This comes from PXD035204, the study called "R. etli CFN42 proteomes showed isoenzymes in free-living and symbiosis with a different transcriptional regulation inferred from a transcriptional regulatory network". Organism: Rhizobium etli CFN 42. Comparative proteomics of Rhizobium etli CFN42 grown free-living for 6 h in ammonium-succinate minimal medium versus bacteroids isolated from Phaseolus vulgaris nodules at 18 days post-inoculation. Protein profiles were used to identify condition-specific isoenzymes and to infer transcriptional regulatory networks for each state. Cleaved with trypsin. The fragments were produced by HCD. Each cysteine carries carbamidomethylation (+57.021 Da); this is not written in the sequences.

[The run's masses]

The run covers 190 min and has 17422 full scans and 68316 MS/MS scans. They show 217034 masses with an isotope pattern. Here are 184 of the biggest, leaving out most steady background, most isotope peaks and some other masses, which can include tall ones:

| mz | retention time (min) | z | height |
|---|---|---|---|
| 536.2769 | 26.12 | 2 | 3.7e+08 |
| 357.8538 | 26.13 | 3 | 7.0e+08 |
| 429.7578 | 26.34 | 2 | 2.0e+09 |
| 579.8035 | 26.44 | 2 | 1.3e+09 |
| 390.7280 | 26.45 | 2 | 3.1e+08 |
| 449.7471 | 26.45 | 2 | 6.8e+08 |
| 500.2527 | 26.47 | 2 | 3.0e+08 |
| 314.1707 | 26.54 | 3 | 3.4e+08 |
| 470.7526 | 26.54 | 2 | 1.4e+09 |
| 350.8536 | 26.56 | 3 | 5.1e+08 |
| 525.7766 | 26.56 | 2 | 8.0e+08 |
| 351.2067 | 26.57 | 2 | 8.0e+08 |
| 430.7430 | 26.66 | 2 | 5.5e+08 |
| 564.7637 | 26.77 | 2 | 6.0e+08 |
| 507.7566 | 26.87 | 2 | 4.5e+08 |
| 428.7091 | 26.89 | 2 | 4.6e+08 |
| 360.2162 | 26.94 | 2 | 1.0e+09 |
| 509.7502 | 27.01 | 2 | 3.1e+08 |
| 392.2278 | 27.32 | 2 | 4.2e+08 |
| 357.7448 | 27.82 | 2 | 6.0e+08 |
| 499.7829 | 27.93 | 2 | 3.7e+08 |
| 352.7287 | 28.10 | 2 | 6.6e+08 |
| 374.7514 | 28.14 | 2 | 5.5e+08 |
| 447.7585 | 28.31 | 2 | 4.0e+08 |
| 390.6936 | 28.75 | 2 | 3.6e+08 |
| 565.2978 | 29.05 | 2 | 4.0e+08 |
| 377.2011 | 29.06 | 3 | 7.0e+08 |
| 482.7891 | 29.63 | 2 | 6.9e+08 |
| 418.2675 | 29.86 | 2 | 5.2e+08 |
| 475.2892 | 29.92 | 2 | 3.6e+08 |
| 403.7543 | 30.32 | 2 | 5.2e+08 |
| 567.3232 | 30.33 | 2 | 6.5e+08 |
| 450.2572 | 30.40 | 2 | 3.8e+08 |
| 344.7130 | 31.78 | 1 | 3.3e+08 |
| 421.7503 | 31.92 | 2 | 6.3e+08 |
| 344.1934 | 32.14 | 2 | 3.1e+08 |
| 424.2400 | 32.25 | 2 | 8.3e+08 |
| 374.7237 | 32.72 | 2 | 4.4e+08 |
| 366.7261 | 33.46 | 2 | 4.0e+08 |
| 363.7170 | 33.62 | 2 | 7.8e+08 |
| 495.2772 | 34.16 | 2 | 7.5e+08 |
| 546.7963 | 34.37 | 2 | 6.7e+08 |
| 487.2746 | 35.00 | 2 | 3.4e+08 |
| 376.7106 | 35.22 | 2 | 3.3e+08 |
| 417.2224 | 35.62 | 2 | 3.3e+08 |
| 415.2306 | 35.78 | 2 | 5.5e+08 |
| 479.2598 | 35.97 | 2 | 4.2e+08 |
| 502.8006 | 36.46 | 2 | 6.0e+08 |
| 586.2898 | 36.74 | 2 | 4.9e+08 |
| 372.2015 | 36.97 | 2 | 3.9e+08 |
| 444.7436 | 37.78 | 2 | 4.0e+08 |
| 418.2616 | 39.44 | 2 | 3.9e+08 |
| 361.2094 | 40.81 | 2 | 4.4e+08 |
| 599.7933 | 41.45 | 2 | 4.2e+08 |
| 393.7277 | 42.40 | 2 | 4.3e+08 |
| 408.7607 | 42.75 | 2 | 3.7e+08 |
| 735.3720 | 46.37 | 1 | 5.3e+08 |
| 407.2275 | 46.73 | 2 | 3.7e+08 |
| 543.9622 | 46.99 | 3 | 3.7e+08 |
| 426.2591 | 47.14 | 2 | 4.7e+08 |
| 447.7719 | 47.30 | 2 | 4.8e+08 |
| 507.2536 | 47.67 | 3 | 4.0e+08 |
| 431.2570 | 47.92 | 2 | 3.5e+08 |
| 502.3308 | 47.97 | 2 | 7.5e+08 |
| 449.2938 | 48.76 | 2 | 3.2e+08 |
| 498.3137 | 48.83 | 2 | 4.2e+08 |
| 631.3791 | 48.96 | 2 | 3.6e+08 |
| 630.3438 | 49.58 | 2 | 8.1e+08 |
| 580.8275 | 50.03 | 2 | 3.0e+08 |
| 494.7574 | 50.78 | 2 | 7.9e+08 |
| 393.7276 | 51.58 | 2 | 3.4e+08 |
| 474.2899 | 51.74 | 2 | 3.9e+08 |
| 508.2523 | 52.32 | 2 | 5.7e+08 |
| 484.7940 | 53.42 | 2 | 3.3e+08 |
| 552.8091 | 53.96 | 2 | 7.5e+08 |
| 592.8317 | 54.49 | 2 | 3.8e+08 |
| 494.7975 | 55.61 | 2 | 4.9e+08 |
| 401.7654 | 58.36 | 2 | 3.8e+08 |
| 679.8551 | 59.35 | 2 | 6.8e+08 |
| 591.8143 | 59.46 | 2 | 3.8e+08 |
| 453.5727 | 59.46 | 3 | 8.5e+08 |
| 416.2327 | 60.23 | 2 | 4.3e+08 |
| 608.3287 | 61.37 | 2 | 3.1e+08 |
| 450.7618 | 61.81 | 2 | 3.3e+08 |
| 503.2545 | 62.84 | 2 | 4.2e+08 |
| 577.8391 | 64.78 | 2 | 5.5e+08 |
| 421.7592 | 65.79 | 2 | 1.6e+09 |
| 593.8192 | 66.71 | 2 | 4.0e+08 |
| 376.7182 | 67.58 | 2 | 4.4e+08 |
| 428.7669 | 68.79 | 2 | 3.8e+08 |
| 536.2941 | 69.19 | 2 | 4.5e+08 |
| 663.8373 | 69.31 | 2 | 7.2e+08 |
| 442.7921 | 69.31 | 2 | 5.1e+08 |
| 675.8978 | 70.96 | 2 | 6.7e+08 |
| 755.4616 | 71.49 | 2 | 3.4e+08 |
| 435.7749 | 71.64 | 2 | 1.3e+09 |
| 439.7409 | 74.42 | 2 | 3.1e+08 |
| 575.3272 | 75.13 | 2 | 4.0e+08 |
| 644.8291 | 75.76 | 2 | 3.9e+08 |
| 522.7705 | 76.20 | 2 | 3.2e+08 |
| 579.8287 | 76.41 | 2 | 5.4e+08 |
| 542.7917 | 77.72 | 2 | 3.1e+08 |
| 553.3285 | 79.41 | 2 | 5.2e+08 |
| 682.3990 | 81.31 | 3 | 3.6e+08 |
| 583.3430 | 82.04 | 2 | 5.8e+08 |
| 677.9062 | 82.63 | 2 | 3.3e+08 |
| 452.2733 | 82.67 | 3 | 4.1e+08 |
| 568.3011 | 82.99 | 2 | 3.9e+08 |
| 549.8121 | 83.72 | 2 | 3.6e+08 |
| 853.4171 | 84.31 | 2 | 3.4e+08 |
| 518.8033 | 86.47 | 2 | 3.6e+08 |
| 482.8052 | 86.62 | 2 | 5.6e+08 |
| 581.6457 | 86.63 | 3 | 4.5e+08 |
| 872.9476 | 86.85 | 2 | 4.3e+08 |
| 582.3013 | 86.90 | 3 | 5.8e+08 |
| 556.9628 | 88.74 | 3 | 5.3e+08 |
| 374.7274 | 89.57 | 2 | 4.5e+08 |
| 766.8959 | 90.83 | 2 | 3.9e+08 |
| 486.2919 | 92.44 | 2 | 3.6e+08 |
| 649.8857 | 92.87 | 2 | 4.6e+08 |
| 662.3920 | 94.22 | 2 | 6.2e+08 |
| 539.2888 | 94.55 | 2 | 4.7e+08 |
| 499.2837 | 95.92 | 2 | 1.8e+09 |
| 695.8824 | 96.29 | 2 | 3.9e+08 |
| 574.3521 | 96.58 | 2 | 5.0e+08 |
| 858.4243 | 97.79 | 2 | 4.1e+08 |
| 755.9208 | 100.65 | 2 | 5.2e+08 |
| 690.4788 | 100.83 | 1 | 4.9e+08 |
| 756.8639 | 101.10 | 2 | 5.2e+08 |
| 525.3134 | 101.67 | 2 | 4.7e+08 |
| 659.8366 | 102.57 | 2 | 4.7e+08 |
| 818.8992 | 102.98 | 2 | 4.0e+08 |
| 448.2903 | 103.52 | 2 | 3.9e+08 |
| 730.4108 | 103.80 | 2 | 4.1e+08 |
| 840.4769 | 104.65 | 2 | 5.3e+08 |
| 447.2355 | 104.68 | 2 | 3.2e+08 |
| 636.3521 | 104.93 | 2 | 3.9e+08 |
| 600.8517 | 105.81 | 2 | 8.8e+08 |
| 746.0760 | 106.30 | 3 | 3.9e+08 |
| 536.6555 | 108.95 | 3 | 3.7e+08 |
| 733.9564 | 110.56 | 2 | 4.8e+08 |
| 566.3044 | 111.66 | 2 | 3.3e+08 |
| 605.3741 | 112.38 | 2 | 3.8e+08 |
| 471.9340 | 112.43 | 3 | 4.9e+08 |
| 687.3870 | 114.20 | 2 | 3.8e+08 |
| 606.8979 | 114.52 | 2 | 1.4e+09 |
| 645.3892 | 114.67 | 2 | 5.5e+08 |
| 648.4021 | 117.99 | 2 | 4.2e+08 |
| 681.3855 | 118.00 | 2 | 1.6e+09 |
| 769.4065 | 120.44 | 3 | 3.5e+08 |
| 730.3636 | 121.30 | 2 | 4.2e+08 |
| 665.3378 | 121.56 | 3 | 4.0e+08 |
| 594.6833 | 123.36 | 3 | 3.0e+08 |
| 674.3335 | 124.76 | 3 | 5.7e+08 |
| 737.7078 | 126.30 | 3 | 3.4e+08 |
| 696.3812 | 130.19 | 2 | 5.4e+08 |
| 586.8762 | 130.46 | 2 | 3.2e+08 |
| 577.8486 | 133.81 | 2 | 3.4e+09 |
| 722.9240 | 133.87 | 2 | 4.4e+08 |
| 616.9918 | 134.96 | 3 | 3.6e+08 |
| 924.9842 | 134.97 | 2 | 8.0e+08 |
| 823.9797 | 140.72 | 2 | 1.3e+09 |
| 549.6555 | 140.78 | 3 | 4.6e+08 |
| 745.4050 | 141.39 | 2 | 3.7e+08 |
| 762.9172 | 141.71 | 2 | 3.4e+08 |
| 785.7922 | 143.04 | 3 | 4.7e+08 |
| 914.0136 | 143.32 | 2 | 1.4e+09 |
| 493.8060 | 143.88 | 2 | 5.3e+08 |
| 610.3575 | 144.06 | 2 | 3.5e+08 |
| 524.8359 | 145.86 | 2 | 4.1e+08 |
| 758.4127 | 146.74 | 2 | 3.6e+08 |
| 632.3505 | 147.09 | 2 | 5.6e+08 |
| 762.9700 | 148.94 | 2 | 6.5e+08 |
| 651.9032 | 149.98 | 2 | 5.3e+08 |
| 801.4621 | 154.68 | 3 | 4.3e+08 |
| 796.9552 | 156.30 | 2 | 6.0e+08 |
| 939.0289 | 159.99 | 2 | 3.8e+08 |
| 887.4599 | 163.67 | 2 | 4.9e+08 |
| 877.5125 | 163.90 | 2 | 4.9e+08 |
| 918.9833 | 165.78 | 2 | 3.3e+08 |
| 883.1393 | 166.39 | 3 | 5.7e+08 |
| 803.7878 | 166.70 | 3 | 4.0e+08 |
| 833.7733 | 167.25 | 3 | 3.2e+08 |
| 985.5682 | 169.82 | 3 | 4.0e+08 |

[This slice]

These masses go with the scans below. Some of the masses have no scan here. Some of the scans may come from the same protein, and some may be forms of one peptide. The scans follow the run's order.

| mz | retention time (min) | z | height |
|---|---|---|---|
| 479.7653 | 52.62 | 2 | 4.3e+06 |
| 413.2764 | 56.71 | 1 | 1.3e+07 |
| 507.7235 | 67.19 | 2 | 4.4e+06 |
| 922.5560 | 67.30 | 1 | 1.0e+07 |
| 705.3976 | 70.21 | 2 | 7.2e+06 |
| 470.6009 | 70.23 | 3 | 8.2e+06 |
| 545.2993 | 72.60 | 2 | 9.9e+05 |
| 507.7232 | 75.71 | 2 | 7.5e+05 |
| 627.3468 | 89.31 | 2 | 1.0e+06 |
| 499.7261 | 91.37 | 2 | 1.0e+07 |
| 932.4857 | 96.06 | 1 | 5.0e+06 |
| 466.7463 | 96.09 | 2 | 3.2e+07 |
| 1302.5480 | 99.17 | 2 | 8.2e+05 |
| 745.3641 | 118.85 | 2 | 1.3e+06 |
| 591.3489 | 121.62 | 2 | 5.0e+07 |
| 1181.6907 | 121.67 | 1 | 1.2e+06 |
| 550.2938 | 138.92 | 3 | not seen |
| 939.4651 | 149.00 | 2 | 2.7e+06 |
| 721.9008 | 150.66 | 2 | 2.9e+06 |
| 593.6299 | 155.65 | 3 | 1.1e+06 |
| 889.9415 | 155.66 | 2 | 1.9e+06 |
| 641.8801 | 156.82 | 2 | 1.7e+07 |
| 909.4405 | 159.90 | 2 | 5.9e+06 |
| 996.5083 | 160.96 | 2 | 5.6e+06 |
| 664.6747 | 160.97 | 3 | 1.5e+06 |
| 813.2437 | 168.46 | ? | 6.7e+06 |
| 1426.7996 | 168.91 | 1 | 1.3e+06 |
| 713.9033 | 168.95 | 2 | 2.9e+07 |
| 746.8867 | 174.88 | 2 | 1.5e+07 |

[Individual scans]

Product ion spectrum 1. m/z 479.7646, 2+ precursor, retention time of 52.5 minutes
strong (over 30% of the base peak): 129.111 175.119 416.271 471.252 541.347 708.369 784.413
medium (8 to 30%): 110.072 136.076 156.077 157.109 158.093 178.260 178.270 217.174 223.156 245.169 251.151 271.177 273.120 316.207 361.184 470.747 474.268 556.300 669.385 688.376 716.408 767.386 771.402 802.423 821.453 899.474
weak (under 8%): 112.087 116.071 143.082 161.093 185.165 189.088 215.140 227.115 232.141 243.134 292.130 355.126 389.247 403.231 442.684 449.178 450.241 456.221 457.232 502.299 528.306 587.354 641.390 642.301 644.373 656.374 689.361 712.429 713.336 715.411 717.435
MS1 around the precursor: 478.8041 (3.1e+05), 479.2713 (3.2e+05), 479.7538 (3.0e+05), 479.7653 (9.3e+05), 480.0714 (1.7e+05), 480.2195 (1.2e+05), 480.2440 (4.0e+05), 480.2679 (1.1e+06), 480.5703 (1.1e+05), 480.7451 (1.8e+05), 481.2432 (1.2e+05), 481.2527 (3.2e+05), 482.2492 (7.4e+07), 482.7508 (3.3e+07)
Assigned peaks: 112.087 imm(R-NH3) | 157.109 y1-H2O | 158.093 y1-NH3 | 175.119 y1 | 273.120 y2-NH3 | 403.231 y3 | 457.232 b3 | 471.252 precursor-NH3 2+ | 502.299 y4 | 528.306 a4 | 556.300 b4 | 641.390 a5 | 669.385 b5 | 688.376 y5 | 767.386 b6-NH3 | 784.413 b6 | 802.423 y6
Candidates:
1) RNWVIDR (confidence 99%)
Protein: Penicillin-binding protein 1A (mrcA, Q2K9P0)

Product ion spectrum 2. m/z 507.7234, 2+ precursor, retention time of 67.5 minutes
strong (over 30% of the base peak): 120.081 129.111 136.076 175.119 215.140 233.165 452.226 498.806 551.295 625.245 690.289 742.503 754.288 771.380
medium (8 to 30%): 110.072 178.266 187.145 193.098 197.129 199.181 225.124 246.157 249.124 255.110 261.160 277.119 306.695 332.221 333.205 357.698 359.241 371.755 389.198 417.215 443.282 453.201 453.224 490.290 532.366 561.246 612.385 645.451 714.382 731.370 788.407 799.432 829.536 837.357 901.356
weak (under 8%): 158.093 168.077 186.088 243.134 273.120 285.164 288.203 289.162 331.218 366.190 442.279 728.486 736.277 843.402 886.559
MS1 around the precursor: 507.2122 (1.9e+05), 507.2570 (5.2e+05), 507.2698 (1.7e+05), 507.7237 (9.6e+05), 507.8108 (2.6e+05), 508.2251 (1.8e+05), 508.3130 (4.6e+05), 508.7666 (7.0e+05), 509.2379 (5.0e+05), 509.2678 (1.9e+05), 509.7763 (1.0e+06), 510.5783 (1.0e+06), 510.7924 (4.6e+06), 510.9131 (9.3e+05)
Assigned peaks: 120.081 imm(F) | 158.093 y1-NH3 | 175.119 y1 | 233.165 a2 | 261.160 b2 | 389.198 y3-CH4SO | 453.201 y3 | 561.246 y5-CH4SO | 625.245 y5 | 690.289 y6-CH4SO | 736.277 y6-H2O | 754.288 y6 | 837.357 y7-CH4SO | 901.356 y7
Candidates:
1) LFEGDM(+15.99)MR (confidence 50%)
2) LFEGDMM(+15.99)R (confidence 45%)
These differ only in where the modification sits.
Protein: Phosphoribosylaminoimidazole-succinocarboxamide synthase (purC-1, A0AAN1BFX8)

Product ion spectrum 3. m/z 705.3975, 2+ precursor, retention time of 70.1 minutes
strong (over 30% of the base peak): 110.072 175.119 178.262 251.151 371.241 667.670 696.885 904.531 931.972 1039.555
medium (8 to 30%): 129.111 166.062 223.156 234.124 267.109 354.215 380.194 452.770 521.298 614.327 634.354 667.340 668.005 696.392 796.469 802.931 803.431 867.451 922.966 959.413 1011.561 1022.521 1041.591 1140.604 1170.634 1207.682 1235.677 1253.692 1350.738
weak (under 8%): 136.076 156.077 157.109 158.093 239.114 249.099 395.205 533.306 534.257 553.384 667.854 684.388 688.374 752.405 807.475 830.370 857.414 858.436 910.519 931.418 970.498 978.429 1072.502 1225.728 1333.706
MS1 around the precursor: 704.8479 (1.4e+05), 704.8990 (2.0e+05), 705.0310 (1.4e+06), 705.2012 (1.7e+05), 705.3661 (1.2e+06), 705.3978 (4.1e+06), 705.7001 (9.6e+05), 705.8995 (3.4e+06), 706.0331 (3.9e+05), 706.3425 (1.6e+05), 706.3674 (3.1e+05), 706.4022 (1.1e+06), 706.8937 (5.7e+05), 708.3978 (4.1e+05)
Assigned peaks: 157.109 y1-H2O | 158.093 y1-NH3 | 175.119 y1 | 354.215 y3-NH3 | 371.241 y3 | 553.384 b5 | 614.327 y5 | 696.392 precursor-H2O 2+ | 696.885 precursor-NH3 2+ | 796.469 b7 | 857.414 y7 | 910.519 b8 | 970.498 y8 | 1011.561 a9 | 1022.521 b9-NH3 | 1039.555 b9 | 1140.604 y10 | 1207.682 a11 | 1235.677 b11 | 1253.692 y11
Candidates:
1) RLGIINENEPVR (confidence 99%)
Protein: Phosphoribosylaminoimidazole-succinocarboxamide synthase (purC-1, A0AAN1BFX8)

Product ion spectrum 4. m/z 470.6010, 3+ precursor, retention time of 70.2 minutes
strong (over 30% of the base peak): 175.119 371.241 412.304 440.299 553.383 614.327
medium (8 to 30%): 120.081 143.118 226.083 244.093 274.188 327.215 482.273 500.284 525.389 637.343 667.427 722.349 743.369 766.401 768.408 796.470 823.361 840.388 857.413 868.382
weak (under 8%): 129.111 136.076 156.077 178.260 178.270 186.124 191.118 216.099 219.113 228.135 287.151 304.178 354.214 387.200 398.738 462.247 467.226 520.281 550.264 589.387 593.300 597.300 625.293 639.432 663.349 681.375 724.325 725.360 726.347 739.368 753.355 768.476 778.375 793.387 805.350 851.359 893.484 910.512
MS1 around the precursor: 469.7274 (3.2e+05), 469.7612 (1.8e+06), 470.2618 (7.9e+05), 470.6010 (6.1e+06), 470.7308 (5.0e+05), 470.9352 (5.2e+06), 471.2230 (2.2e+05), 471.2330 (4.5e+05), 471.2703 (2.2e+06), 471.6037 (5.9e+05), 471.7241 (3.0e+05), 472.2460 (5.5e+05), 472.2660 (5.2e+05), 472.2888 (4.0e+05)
The same neutral mass as scan 3, at another charge and at about the same time. Recurring here: scan 3's b5, b7, b8, y1, y3, y5 and y7.
Assigned peaks: 175.119 y1 | 186.124 y3 2+ | 216.099 int(NE-CO) | 226.083 int(NE-H2O) | 228.135 int(IN) | 244.093 int(NE) | 274.188 y2 | 327.215 b3 | 354.214 y3-NH3 | 371.241 y3 | 398.738 b7 2+ | 412.304 a4 | 440.299 b4 | 482.273 y4-H2O | 500.284 y4 | 520.281 b9 2+ | 525.389 a5 | 553.383 b5 | 597.300 y5-NH3 | 614.327 y5 | 639.432 a6 | 667.427 b6 | 725.360 y6-H2O | 726.347 y6-NH3 | 743.369 y6 | 768.476 a7 | 796.470 b7 | 840.388 y7-NH3 | 857.413 y7 | 893.484 b8-NH3 | 910.512 b8
Candidates:
1) RLGIINENEPVR (confidence 99%)
Protein: Phosphoribosylaminoimidazole-succinocarboxamide synthase (purC-1, A0AAN1BFX8)

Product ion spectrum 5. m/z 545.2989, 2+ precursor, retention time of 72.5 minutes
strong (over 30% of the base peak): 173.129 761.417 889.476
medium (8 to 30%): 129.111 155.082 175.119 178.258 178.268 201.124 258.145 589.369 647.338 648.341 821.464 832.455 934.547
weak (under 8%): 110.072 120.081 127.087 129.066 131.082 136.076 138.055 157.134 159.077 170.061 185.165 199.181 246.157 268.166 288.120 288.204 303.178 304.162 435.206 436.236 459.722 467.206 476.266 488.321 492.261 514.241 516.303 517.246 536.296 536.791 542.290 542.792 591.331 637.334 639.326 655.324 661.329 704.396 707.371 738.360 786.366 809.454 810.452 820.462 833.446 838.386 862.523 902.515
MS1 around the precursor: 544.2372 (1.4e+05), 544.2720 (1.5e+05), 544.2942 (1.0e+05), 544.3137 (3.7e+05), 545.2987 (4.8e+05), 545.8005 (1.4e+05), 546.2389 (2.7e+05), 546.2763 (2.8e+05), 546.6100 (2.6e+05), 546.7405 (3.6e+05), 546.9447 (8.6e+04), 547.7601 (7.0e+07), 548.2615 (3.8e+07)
Assigned peaks: 129.066 int(GA) | 173.129 a2 | 175.119 y1 | 201.124 b2 | 258.145 b3 | 288.204 y2 | 436.236 y9-H2O 2+ | 488.321 y4 | 536.296 precursor-H2O 2+ | 536.791 precursor-NH3 2+ | 589.369 y5 | 704.396 y6 | 761.417 y7 | 832.455 y8 | 889.476 y9
Candidates:
1) SLGAGDTTVLR (confidence 99%)
Protein: Penicillin-binding protein 1A (mrcA, Q2K9P0)

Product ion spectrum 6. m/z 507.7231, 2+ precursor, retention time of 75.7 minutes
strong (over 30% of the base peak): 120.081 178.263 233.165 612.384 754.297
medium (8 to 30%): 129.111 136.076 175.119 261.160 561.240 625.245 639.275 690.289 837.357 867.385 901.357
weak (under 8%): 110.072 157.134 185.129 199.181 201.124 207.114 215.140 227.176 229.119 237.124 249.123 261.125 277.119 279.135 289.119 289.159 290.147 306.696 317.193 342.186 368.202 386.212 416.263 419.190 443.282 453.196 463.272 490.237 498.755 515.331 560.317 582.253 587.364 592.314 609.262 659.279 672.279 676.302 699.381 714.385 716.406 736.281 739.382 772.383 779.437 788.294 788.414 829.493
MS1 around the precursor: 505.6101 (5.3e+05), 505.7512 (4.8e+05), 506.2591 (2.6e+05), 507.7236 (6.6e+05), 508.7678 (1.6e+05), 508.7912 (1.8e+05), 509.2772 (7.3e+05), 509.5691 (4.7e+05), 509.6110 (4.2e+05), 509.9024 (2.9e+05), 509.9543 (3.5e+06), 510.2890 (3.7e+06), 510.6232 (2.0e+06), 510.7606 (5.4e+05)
Assigned peaks: 120.081 imm(F) | 175.119 y1 | 233.165 a2 | 249.123 int(FE-CO) | 261.160 b2 | 277.119 int(FE) | 453.196 y3 | 625.245 y5 | 690.289 y6-CH4SO | 736.281 y6-H2O | 837.357 y7-CH4SO | 901.357 y7
Candidates:
1) LFEGDM(+15.99)MR (confidence 50%)
2) LFEGDMM(+15.99)R (confidence 50%)
These differ only in where the modification sits.
Protein: Phosphoribosylaminoimidazole-succinocarboxamide synthase (purC-1, A0AAN1BFX8)

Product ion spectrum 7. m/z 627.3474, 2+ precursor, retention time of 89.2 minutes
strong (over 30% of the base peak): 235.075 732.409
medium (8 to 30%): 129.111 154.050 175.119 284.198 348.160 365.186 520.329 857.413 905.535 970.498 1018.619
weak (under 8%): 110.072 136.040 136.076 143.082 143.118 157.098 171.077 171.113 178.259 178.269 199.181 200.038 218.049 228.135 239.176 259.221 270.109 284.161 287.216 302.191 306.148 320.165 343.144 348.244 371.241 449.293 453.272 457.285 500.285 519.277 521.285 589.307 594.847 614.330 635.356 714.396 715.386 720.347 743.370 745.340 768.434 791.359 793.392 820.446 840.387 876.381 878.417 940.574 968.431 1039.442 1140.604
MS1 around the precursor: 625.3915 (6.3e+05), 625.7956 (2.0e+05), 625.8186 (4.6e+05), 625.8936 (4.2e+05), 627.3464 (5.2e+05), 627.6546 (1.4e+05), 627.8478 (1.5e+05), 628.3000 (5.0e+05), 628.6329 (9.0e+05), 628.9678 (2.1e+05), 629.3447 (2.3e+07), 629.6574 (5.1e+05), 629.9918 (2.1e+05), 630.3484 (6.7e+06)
Relative to scan 3, this peptide measures about 156.10 Da lighter. Recurring here: scan 3's y1, y3, y5, y7, y8 and y10.
Assigned peaks: 143.118 a2 | 171.113 b2 | 175.119 y1 | 284.198 b3 | 371.241 y3 | 500.285 y4 | 614.330 y5 | 743.370 y6 | 840.387 y7-NH3 | 857.413 y7 | 970.498 y8 | 1140.604 y10
Candidates:
1) LGIINENEPVR (confidence 99%)
Protein: Phosphoribosylaminoimidazole-succinocarboxamide synthase (purC-1, A0AAN1BFX8)

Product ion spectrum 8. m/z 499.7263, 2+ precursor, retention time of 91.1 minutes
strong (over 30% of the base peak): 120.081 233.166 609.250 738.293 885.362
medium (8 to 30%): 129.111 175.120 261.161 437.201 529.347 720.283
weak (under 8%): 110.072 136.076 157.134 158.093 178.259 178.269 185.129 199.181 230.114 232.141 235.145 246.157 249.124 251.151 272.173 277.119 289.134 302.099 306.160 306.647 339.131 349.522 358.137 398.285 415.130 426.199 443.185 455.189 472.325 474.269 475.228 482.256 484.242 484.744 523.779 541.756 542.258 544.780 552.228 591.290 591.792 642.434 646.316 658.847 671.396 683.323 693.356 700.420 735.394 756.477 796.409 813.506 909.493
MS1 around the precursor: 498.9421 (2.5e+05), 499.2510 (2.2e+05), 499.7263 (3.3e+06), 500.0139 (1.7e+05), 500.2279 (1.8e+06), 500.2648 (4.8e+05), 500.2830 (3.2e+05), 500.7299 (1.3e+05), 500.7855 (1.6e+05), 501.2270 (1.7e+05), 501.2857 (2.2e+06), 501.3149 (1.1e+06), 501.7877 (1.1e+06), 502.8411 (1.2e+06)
Assigned peaks: 120.081 imm(F) | 158.093 y1-NH3 | 175.120 y1 | 233.166 a2 | 249.124 int(FE-CO) | 261.161 b2 | 277.119 int(FE) | 289.134 y2-NH3 | 302.099 int(EGD) | 306.160 y2 | 437.201 y3 | 443.185 y7 2+ | 552.228 y4 | 609.250 y5 | 720.283 y6-H2O | 738.293 y6 | 885.362 y7
Candidates:
1) LFEGDMMR (confidence 99%)
Protein: Phosphoribosylaminoimidazole-succinocarboxamide synthase (purC-1, A0AAN1BFX8)

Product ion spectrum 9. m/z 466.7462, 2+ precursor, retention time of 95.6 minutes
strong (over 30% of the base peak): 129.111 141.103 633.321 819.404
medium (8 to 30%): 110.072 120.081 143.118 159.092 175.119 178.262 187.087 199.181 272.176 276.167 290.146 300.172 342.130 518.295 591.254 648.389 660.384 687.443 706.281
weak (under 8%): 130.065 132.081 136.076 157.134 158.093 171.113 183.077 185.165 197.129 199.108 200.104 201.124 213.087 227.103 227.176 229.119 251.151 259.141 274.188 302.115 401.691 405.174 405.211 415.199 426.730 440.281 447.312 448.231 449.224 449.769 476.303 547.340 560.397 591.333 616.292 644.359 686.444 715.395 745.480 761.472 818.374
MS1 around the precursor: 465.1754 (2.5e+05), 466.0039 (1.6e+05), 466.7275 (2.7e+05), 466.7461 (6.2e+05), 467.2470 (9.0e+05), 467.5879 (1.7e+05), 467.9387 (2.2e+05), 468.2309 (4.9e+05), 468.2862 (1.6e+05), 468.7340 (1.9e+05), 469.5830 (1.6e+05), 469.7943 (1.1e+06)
Assigned peaks: 158.093 y1-NH3 | 159.092 imm(W) | 175.119 y1 | 201.124 int(DI-CO) | 229.119 int(DI) | 259.141 y2-NH3 | 272.176 a2 | 276.167 y2 | 300.172 b2 | 302.115 int(WD) | 401.691 y6-NH3 2+ | 405.211 y3 | 415.199 b3 | 518.295 y4 | 616.292 y5-NH3 | 633.321 y5 | 819.404 y6
Candidates:
1) LWDIETR (confidence 99%)
Protein: Phosphoribosylaminoimidazole-succinocarboxamide synthase (purC-1, A0AAN1BFX8)

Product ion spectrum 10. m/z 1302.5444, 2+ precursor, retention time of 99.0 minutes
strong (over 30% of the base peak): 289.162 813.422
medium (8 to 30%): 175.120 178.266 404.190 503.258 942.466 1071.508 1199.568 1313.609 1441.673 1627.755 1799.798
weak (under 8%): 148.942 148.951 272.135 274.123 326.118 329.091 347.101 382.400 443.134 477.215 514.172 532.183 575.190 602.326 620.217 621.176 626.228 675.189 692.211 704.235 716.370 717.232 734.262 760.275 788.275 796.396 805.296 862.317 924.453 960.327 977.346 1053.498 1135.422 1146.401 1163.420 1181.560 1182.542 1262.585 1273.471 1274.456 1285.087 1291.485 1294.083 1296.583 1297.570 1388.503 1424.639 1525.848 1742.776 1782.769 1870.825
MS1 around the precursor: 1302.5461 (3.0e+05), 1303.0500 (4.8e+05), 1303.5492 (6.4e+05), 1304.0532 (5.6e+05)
Assigned peaks: 175.120 y1 | 272.135 y2-NH3 | 274.123 b2 | 289.162 y2 | 329.091 int(CEG-H2O) | 347.101 int(CEG) | 404.190 y3 | 503.258 y4 | 602.326 y5 | 620.217 b5 | 716.370 y6 | 717.232 b6-NH3 | 734.262 b6 | 788.275 b7-NH3 | 796.396 y7-NH3 | 805.296 b7 | 813.422 y7 | 862.317 b8 | 924.453 y8-H2O | 942.466 y8 | 960.327 b9-NH3 | 977.346 b9 | 1053.498 y9-H2O | 1071.508 y9 | 1146.401 b10-NH3 | 1163.420 b10 | 1181.560 y10-H2O | 1182.542 y10-NH3 | 1199.568 y10 | 1273.471 b11-H2O | 1274.456 b11-NH3 | 1291.485 b11 | 1296.583 y11-NH3 | 1313.609 y11 | 1388.503 b12-NH3 | 1424.639 y12-NH3 | 1441.673 y12 | 1627.755 y13 | 1742.776 y14 | 1782.769 y15-NH3 | 1799.798 y15 | 1870.825 y16
Candidates:
1) LCEGCNAGDWQNQEEPNVVDNR (confidence 99%)
Protein: Penicillin-binding protein 1A (mrcA, Q2K9P0)

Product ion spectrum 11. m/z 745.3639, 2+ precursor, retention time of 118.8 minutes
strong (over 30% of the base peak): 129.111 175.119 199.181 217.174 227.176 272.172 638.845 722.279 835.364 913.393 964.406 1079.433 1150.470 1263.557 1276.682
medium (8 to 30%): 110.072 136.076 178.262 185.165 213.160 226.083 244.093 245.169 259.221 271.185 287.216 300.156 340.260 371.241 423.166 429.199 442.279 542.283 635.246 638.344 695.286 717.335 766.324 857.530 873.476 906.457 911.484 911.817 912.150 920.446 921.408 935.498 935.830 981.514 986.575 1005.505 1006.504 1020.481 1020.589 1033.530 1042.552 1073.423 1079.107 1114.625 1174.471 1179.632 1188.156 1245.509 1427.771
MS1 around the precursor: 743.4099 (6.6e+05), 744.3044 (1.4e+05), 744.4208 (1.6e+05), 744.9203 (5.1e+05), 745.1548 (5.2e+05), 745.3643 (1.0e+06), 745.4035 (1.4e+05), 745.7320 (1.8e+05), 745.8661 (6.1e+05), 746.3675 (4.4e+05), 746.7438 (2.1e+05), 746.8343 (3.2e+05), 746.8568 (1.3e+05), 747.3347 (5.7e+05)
Assigned peaks: no ion series assigned
Candidates: unassigned

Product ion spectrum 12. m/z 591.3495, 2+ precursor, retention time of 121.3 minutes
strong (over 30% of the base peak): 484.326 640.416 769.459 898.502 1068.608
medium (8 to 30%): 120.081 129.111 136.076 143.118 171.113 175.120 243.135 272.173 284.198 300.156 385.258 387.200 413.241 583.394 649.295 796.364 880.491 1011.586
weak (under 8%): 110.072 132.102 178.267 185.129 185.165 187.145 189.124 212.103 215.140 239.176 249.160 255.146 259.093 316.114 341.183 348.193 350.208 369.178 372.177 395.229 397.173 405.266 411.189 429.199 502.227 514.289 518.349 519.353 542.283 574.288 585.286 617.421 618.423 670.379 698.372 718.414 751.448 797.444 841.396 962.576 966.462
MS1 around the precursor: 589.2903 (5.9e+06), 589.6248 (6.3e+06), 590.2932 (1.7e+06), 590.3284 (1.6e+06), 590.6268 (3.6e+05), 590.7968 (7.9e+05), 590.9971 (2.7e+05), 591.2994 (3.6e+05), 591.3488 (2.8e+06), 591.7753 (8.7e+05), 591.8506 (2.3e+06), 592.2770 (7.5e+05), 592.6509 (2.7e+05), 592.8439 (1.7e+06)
Assigned peaks: 143.118 a2 | 171.113 b2 | 175.120 y1 | 215.140 int(IE-CO) | 243.135 int(IE) | 255.146 y2-NH3 | 259.093 int(EE) | 272.173 y2 | 284.198 b3 | 300.156 int(GIE) | 316.114 int(EEG) | 372.177 int(IEE) | 385.258 y3 | 395.229 b4-H2O | 413.241 b4 | 429.199 int(GIEE) | 484.326 y4 | 514.289 a5 | 542.283 b5 | 583.394 y5 | 640.416 y6 | 670.379 a7 | 698.372 b7 | 751.448 y7-H2O | 769.459 y7 | 797.444 b8 | 880.491 y8-H2O | 898.502 y8 | 1011.586 y9 | 1068.608 y10
Candidates:
1) LGIEEGVVLPR (confidence 99%)
Protein: Phosphoribosylaminoimidazole-succinocarboxamide synthase (purC-1, A0AAN1BFX8)

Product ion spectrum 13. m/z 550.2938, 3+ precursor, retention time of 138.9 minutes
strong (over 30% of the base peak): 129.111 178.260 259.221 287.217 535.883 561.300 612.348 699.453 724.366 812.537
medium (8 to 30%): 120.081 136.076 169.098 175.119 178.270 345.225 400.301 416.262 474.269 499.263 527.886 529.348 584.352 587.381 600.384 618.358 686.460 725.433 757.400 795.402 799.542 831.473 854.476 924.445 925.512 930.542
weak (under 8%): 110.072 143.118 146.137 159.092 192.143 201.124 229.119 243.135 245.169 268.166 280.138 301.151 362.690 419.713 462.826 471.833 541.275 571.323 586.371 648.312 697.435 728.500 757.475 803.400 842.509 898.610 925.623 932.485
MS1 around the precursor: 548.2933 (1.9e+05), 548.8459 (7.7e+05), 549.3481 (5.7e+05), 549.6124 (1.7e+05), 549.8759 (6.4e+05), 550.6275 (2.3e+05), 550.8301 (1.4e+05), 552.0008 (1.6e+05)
Assigned peaks: 136.076 imm(Y) | 175.119 y1 | 345.225 y3 | 362.690 y6 2+ | 474.269 y4 | 499.263 b5 | 561.300 y5 | 584.352 a6 | 612.348 b6 | 697.435 a7 | 724.366 y6 | 725.433 b7 | 795.402 y7 | 854.476 b8 | 924.445 y8 | 925.512 b9
Candidates:
1) RDLGGLLEAYSEVAR (confidence 99%)
Protein: Phosphoribosylaminoimidazole-succinocarboxamide synthase (purC-1, A0AAN1BFX8)

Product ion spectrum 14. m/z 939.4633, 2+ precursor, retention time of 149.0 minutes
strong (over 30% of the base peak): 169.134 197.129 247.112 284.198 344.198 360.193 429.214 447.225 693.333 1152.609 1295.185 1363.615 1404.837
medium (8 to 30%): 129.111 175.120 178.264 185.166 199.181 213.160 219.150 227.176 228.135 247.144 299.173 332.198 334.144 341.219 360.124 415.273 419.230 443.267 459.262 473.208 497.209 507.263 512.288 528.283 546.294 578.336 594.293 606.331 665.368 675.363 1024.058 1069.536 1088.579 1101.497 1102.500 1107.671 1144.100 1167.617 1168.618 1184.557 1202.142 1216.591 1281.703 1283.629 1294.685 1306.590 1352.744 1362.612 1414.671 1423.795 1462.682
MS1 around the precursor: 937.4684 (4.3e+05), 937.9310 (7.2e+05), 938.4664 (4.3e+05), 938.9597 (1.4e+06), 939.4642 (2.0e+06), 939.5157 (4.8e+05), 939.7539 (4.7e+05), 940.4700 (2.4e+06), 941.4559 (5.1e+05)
Assigned peaks: 175.120 y1 | 185.166 a2 | 213.160 b2 | 284.198 b3 | 1101.497 y9 | 1102.500 y9 isotope | 1362.612 y12 | 1363.615 y12 isotope
Candidates:
1) VLAMVGGFSYAQSEFNR as its M+2 isotope (confidence 35%)
Protein: Penicillin-binding protein 1A (mrcA, Q2K9P0), if the peptide is right

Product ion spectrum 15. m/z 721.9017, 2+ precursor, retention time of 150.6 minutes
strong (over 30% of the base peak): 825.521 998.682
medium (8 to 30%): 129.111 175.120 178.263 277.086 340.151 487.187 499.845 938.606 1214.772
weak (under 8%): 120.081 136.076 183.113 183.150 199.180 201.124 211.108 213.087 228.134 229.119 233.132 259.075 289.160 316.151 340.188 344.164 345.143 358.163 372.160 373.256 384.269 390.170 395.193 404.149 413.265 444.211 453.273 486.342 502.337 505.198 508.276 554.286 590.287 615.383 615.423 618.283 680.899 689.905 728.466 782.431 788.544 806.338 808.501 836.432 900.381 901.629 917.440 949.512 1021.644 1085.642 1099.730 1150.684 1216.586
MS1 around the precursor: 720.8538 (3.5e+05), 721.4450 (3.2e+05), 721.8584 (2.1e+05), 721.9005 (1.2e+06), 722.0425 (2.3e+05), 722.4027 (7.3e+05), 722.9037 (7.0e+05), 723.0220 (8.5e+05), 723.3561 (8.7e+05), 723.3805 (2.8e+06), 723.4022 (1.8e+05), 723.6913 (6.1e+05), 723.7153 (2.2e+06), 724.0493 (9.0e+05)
Assigned peaks: 175.120 y1 | 201.124 a2 | 211.108 b2-H2O | 229.119 b2 | 259.075 int(EM(+15.99)-H2O) | 277.086 int(EM(+15.99)) | 340.151 b3-H2O | 340.188 int(PLE) | 358.163 b3 | 372.160 int(EM(+15.99)I-H2O) | 373.256 y3 | 390.170 int(EM(+15.99)I) | 413.265 y7 2+ | 453.273 int(IPLE) | 486.342 y4 | 487.187 b4-H2O | 505.198 b4 | 554.286 b5-CH4SO | 590.287 a5 | 615.383 y5 | 618.283 b5 | 689.905 precursor-CH4SO 2+ | 728.466 y6 | 808.501 y7-NH3 | 825.521 y7 | 938.606 y8 | 1021.644 y9-CH4SO | 1085.642 y9 | 1150.684 y10-CH4SO
Candidates:
1) EVEM(+15.99)IPLEIVVR (confidence 99%)
Protein: Phosphoribosylaminoimidazole-succinocarboxamide synthase (purC-1, A0AAN1BFX8)

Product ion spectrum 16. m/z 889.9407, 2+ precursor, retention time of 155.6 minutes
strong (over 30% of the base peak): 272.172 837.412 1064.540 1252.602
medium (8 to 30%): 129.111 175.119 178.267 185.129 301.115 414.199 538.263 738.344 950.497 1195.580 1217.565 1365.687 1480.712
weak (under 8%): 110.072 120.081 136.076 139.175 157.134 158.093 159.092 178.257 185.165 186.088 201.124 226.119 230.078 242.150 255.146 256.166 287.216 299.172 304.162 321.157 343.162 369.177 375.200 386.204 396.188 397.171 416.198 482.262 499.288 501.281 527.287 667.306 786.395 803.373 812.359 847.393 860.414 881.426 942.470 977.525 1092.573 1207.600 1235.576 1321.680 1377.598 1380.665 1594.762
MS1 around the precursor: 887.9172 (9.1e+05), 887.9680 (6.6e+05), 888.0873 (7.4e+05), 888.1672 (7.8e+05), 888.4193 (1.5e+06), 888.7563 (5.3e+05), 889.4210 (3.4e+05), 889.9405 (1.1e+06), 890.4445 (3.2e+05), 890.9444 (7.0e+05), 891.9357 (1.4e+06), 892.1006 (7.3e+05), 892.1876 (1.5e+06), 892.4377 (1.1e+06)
Assigned peaks: 136.076 imm(Y) | 157.134 a2 | 158.093 y1-NH3 | 175.119 y1 | 185.129 b2 | 186.088 int(AN) | 230.078 int(ND) | 299.172 b3 | 301.115 int(AND) | 304.162 y2 | 343.162 int(NDL) | 375.200 y3 | 386.204 a4 | 396.188 b4-H2O | 397.171 b4-NH3 | 414.199 b4 | 416.198 int(LGMN) | 499.288 a5 | 527.287 b5 | 538.263 y4 | 667.306 y5 | 738.344 y6 | 812.359 b8-NH3 | 837.412 y7 | 881.426 precursor-NH3 2+ | 942.470 b9 | 950.497 y8 | 1064.540 y9 | 1195.580 y10 | 1235.576 y11-NH3 | 1252.602 y11 | 1365.687 y12 | 1480.712 y13 | 1594.762 y14
Candidates:
1) LANDLGMNIVAEYAER (confidence 99%)
Protein: Penicillin-binding protein 1A (mrcA, Q2K9P0)

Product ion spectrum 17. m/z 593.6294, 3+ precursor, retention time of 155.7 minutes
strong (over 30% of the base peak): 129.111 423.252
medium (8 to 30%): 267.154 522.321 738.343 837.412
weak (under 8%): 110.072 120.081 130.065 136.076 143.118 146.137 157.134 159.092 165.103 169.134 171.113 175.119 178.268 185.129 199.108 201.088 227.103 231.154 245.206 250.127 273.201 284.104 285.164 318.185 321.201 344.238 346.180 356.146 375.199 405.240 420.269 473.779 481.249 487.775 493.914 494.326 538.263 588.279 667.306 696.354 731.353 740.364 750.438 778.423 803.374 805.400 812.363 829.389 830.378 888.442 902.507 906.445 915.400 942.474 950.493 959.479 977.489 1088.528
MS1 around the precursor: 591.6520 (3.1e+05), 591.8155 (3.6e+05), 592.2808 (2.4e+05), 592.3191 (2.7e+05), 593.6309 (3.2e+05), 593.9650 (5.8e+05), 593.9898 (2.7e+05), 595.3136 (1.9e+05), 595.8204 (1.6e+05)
Same neutral mass as scan 16, at another charge and at about the same time. Recurring here: that scan's b9, y1, y3, y4, y5, y6, y7 and y8.
Assigned peaks: 136.076 imm(Y) | 157.134 a2 | 175.119 y1 | 185.129 b2 | 375.199 y3 | 538.263 y4 | 667.306 y5 | 738.343 y6 | 812.363 b8-NH3 | 829.389 b8 | 837.412 y7 | 942.474 b9 | 950.493 y8
Candidates:
1) LANDLGMNIVAEYAER (confidence 99%)
Protein: Penicillin-binding protein 1A (mrcA, Q2K9P0)

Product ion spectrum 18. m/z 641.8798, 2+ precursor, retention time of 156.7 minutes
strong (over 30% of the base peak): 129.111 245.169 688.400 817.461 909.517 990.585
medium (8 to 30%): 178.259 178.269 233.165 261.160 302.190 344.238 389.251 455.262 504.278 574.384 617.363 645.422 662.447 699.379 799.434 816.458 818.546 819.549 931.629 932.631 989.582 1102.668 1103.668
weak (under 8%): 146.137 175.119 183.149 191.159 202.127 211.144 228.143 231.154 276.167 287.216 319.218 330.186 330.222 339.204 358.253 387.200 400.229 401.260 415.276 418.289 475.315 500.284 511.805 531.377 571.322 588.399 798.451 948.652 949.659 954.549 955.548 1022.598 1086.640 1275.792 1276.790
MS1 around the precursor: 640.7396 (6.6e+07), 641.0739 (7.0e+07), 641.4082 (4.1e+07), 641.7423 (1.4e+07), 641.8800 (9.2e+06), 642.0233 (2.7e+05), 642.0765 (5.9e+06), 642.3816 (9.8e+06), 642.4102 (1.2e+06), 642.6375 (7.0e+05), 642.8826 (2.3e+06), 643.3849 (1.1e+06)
Assigned peaks: 175.119 y1 | 233.165 a2 | 261.160 b2 | 387.200 y3 | 455.262 y8 2+ | 500.284 y4 | 511.805 y9 2+ | 571.322 y5 | 699.379 y6 | 909.517 y8 | 1022.598 y9
Candidates:
1) LFLPIQAIPDR (confidence 90%)
Protein: Penicillin-binding protein 1A (mrcA, Q2K9P0)

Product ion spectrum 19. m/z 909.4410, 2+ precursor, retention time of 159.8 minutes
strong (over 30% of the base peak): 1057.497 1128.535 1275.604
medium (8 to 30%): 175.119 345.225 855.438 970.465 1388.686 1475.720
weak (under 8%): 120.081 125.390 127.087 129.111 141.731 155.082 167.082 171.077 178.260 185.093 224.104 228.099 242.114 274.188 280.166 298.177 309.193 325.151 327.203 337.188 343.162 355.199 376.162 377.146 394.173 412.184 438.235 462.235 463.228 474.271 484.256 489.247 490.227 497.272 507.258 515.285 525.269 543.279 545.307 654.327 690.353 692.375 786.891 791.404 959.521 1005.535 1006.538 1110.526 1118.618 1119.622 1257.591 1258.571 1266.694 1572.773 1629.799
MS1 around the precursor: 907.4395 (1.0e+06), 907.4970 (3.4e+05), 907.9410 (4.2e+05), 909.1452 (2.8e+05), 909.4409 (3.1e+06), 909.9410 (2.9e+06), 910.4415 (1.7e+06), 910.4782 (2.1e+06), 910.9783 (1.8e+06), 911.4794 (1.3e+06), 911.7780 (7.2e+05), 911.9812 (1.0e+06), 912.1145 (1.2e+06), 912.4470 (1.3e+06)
Assigned peaks: 120.081 imm(F) | 127.087 int(GP-CO) | 155.082 int(GP) | 167.082 int(PS-H2O) | 171.077 b2-H2O | 175.119 y1 | 185.093 int(PS) | 224.104 int(GPS-H2O) | 228.099 b3-H2O | 242.114 int(GPS) | 274.188 y2 | 280.166 int(PSL-H2O) | 298.177 int(PSL) | 325.151 b4-H2O | 343.162 b4 | 345.225 y3 | 355.199 int(GPSL) | 412.184 b5-H2O | 474.271 y4 | 515.285 a6 | 525.269 b6-H2O | 543.279 b6 | 545.307 y5 | 690.353 b7 | 692.375 y6 | 786.891 y14 2+ | 855.438 y7 | 970.465 y8 | 1057.497 y9 | 1110.526 y10-H2O | 1128.535 y10 | 1257.591 y11-H2O | 1258.571 y11-NH3 | 1275.604 y11 | 1388.686 y12 | 1475.720 y13 | 1572.773 y14 | 1629.799 y15
Candidates:
1) STGPSLFASDYFAEAVR (confidence 99%)
Protein: Penicillin-binding protein 1A (mrcA, Q2K9P0)

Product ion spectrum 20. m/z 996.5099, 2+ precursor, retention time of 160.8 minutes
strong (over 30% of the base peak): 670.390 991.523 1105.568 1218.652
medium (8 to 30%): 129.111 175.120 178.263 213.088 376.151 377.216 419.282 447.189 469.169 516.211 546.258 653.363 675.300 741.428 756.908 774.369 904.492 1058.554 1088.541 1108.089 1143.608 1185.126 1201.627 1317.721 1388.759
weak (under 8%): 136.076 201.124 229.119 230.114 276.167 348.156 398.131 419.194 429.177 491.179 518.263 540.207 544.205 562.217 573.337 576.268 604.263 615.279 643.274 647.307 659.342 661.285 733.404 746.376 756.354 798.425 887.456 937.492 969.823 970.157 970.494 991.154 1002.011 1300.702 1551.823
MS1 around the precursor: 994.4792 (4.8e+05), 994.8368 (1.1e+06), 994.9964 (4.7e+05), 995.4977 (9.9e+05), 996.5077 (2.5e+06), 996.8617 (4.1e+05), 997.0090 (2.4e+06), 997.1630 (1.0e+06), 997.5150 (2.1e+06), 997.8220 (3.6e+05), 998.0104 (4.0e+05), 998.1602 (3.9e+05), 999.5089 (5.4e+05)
Assigned peaks: 136.076 imm(Y) | 175.120 y1 | 201.124 a2 | 213.088 int(PD) | 229.119 b2 | 276.167 y2 | 376.151 int(PDY) | 377.216 y3 | 419.194 int(SYAP) | 447.189 int(PDYA) | 546.258 int(PDYAV) | 573.337 y5 | 576.268 a5 | 604.263 b5 | 647.307 a6 | 653.363 y6-NH3 | 659.342 int(PDYAVL) | 670.390 y6 | 675.300 b6 | 741.428 y7 | 746.376 a7 | 756.354 b7-H2O | 774.369 b7 | 887.456 b8 | 904.492 y8 | 991.523 y9 | 1105.568 y10 | 1201.627 y11-NH3 | 1218.652 y11 | 1300.702 y12-NH3 | 1317.721 y12 | 1388.759 y13 | 1551.823 y14
Candidates:
1) DLPDYAVLNSYAPPVTTR (confidence 99%)
Protein: Penicillin-binding protein 1A (mrcA, Q2K9P0)

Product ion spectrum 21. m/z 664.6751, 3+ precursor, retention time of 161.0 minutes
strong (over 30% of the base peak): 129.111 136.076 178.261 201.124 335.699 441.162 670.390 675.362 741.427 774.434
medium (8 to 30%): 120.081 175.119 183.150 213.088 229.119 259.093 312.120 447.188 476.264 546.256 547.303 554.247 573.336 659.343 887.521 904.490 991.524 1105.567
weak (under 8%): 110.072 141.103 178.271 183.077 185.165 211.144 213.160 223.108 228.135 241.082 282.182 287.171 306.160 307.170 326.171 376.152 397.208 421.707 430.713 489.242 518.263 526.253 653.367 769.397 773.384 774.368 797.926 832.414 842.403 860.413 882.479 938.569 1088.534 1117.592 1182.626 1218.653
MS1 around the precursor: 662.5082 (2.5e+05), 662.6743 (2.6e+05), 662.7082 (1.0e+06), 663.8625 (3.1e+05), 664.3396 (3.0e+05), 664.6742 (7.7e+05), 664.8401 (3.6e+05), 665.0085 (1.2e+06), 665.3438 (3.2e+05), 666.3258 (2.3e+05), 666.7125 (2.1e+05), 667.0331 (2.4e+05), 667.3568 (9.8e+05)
The same neutral mass as scan 20, at another charge and at about the same time. The peaks in common include that scan's y1, y5, y6, y7, y8, y9, y10 and y11.
Assigned peaks: 136.076 imm(Y) | 175.119 y1 | 183.150 int(LP-CO) | 185.165 int(VL-CO) | 201.124 a2 | 211.144 int(LP) | 213.160 int(VL) | 228.135 int(LN) | 229.119 b2 | 287.171 y5 2+ | 326.171 b3 | 335.699 y6 2+ | 376.152 int(PDY) | 447.188 int(PDYA) | 546.256 int(PDYAV) | 573.336 y5 | 653.367 y6-NH3 | 659.343 int(PDYAVL) | 670.390 y6 | 741.427 y7 | 774.368 b7 | 904.490 y8 | 991.524 y9 | 1088.534 b10 | 1105.567 y10 | 1218.653 y11
Candidates:
1) DLPDYAVLNSYAPPVTTR (confidence 99%)
Protein: Penicillin-binding protein 1A (mrcA, Q2K9P0)
Further peaks fit a co-eluting peptide: DPIAPIAMTQALSAHLEGR [z=3] - 213.088 b2 | 397.208 b4 | 769.397 y7 | 882.479 y8 | 1182.626 y11

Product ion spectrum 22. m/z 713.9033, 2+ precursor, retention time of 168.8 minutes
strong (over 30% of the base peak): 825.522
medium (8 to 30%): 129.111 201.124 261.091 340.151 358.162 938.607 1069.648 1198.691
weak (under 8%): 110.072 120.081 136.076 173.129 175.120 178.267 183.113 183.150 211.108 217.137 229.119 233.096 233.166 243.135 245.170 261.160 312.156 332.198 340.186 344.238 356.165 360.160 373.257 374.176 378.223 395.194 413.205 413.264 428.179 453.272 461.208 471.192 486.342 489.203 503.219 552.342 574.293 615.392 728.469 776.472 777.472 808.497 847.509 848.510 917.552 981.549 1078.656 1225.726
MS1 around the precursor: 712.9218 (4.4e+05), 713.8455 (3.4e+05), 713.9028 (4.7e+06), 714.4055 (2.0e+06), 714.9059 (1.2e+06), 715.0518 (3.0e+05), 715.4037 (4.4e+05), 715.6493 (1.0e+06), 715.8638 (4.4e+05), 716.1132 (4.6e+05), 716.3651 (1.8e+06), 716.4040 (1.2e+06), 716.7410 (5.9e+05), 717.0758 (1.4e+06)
Against scan 15, this peptide measures about 16.00 Da lighter. The peaks in common include that scan's b3, y1, y3, y4, y6, y7, y7 2+ and y8. Moved by the same mass: that scan's b4 to 489.203, y9 to 1069.648.
Assigned peaks: 175.120 y1 | 201.124 a2 | 211.108 b2-H2O | 229.119 b2 | 233.096 int(EM-CO) | 243.135 int(LE) | 261.091 int(EM) | 340.151 b3-H2O | 340.186 int(PLE) | 356.165 int(EMI-H2O) | 358.162 b3 | 360.160 int(VEM) | 373.257 y3 | 374.176 int(EMI) | 413.264 y7 2+ | 453.272 int(IPLE) | 461.208 a4 | 471.192 b4-H2O | 486.342 y4 | 489.203 b4 | 552.342 int(PLEIV) | 728.469 y6 | 808.497 y7-NH3 | 825.522 y7 | 938.607 y8 | 1069.648 y9 | 1198.691 y10
Candidates:
1) EVEMIPLEIVVR (confidence 99%)
Protein: Phosphoribosylaminoimidazole-succinocarboxamide synthase (purC-1, A0AAN1BFX8)

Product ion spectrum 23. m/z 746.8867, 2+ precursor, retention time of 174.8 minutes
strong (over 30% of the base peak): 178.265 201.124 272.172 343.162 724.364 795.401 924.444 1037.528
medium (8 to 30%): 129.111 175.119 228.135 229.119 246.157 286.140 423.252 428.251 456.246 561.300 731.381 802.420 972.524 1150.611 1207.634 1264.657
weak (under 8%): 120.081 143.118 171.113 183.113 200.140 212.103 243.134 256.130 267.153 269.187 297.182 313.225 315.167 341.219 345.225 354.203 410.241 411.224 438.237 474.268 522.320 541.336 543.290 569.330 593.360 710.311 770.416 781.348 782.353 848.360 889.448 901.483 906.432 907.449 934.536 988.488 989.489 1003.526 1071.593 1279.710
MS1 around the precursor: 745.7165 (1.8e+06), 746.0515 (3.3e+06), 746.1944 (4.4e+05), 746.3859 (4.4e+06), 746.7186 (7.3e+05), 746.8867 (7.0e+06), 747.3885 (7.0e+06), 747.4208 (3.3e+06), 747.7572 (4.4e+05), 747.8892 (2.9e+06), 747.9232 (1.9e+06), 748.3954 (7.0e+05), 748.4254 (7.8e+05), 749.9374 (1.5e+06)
Against scan 13, the neutral mass is about 156.10 Da lighter. The peaks in common include scan 13's y1, y3, y4, y5, y6, y7 and y8. Moved by the same mass: that scan's b5 to 343.162 (b4 here), b6 to 456.246 (b5 here), b7 to 569.330 (b6 here).
Assigned peaks: 143.118 int(LG-CO) | 171.113 int(LG) | 175.119 y1 | 201.124 a2 | 228.135 int(LGG) | 229.119 b2 | 243.134 int(LE) | 246.157 y2 | 286.140 b3 | 315.167 a4 | 341.219 int(LGGL) | 343.162 b4 | 345.225 y3 | 428.251 a5 | 438.237 b5-H2O | 456.246 b5 | 474.268 y4 | 541.336 a6 | 543.290 y5-H2O | 561.300 y5 | 569.330 b6 | 724.364 y6 | 795.401 y7 | 906.432 y8-H2O | 924.444 y8 | 1037.528 y9 | 1150.611 y10 | 1207.634 y11 | 1264.657 y12
Candidates:
1) DLGGLLEAYSEVAR (confidence 99%)
Protein: Phosphoribosylaminoimidazole-succinocarboxamide synthase (purC-1, A0AAN1BFX8)

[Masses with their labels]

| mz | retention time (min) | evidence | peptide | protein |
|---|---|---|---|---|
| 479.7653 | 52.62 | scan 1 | RNWVIDR | mrcA |
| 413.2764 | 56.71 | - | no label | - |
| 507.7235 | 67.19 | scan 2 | LFEGDM(+15.99)MR (site uncertain) | purC-1 |
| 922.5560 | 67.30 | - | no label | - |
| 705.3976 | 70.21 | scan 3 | RLGIINENEPVR | purC-1 |
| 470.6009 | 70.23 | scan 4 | RLGIINENEPVR | purC-1 |
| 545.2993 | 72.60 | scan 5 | SLGAGDTTVLR | mrcA |
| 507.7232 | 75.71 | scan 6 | LFEGDM(+15.99)MR (site uncertain) | purC-1 |
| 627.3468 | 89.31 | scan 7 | LGIINENEPVR | purC-1 |
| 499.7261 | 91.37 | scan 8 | LFEGDMMR | purC-1 |
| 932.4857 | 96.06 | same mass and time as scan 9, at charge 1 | LWDIETR | purC-1 |
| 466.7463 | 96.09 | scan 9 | LWDIETR | purC-1 |
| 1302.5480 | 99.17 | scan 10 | LCEGCNAGDWQNQEEPNVVDNR | mrcA |
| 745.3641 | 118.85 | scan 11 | no label | - |
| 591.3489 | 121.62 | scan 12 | LGIEEGVVLPR | purC-1 |
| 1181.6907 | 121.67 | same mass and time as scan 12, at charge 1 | LGIEEGVVLPR | purC-1 |
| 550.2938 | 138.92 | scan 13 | RDLGGLLEAYSEVAR | purC-1 |
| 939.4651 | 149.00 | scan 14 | VLAMVGGFSYAQSEFNR as its M+2 isotope (only a guess) | mrcA, if the peptide is right |
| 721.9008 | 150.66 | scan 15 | EVEM(+15.99)IPLEIVVR | purC-1 |
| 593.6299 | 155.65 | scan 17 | LANDLGMNIVAEYAER | mrcA |
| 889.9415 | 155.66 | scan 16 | LANDLGMNIVAEYAER | mrcA |
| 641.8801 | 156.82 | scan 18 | LFLPIQAIPDR | mrcA |
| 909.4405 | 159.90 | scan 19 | STGPSLFASDYFAEAVR | mrcA |
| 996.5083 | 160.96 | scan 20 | DLPDYAVLNSYAPPVTTR | mrcA |
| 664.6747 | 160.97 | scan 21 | DLPDYAVLNSYAPPVTTR | mrcA |
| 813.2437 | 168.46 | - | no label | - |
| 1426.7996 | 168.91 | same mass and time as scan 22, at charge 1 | EVEMIPLEIVVR | purC-1 |
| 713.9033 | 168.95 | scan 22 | EVEMIPLEIVVR | purC-1 |
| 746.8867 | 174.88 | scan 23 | DLGGLLEAYSEVAR | purC-1 |

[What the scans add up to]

- Scans 1, 5, 10, 16, 17, 18, 19, 20 and 21: 7 peptides of Penicillin-binding protein 1A (mrcA, Q2K9P0). These scans cover residues 33-50, 68-78, 226-232, 258-274, 545-560, 574-584 and 622-643 of its 819 residues. Scan 14 may belong here too.
- Scans 2, 3, 4, 6, 7, 8, 9, 12, 13, 15, 22 and 23: 8 peptides of Phosphoribosylaminoimidazole-succinocarboxamide synthase (purC-1, A0AAN1BFX8). These scans cover residues 83-94, 105-115, 183-190, 204-210 and 220-246 of its 254 residues.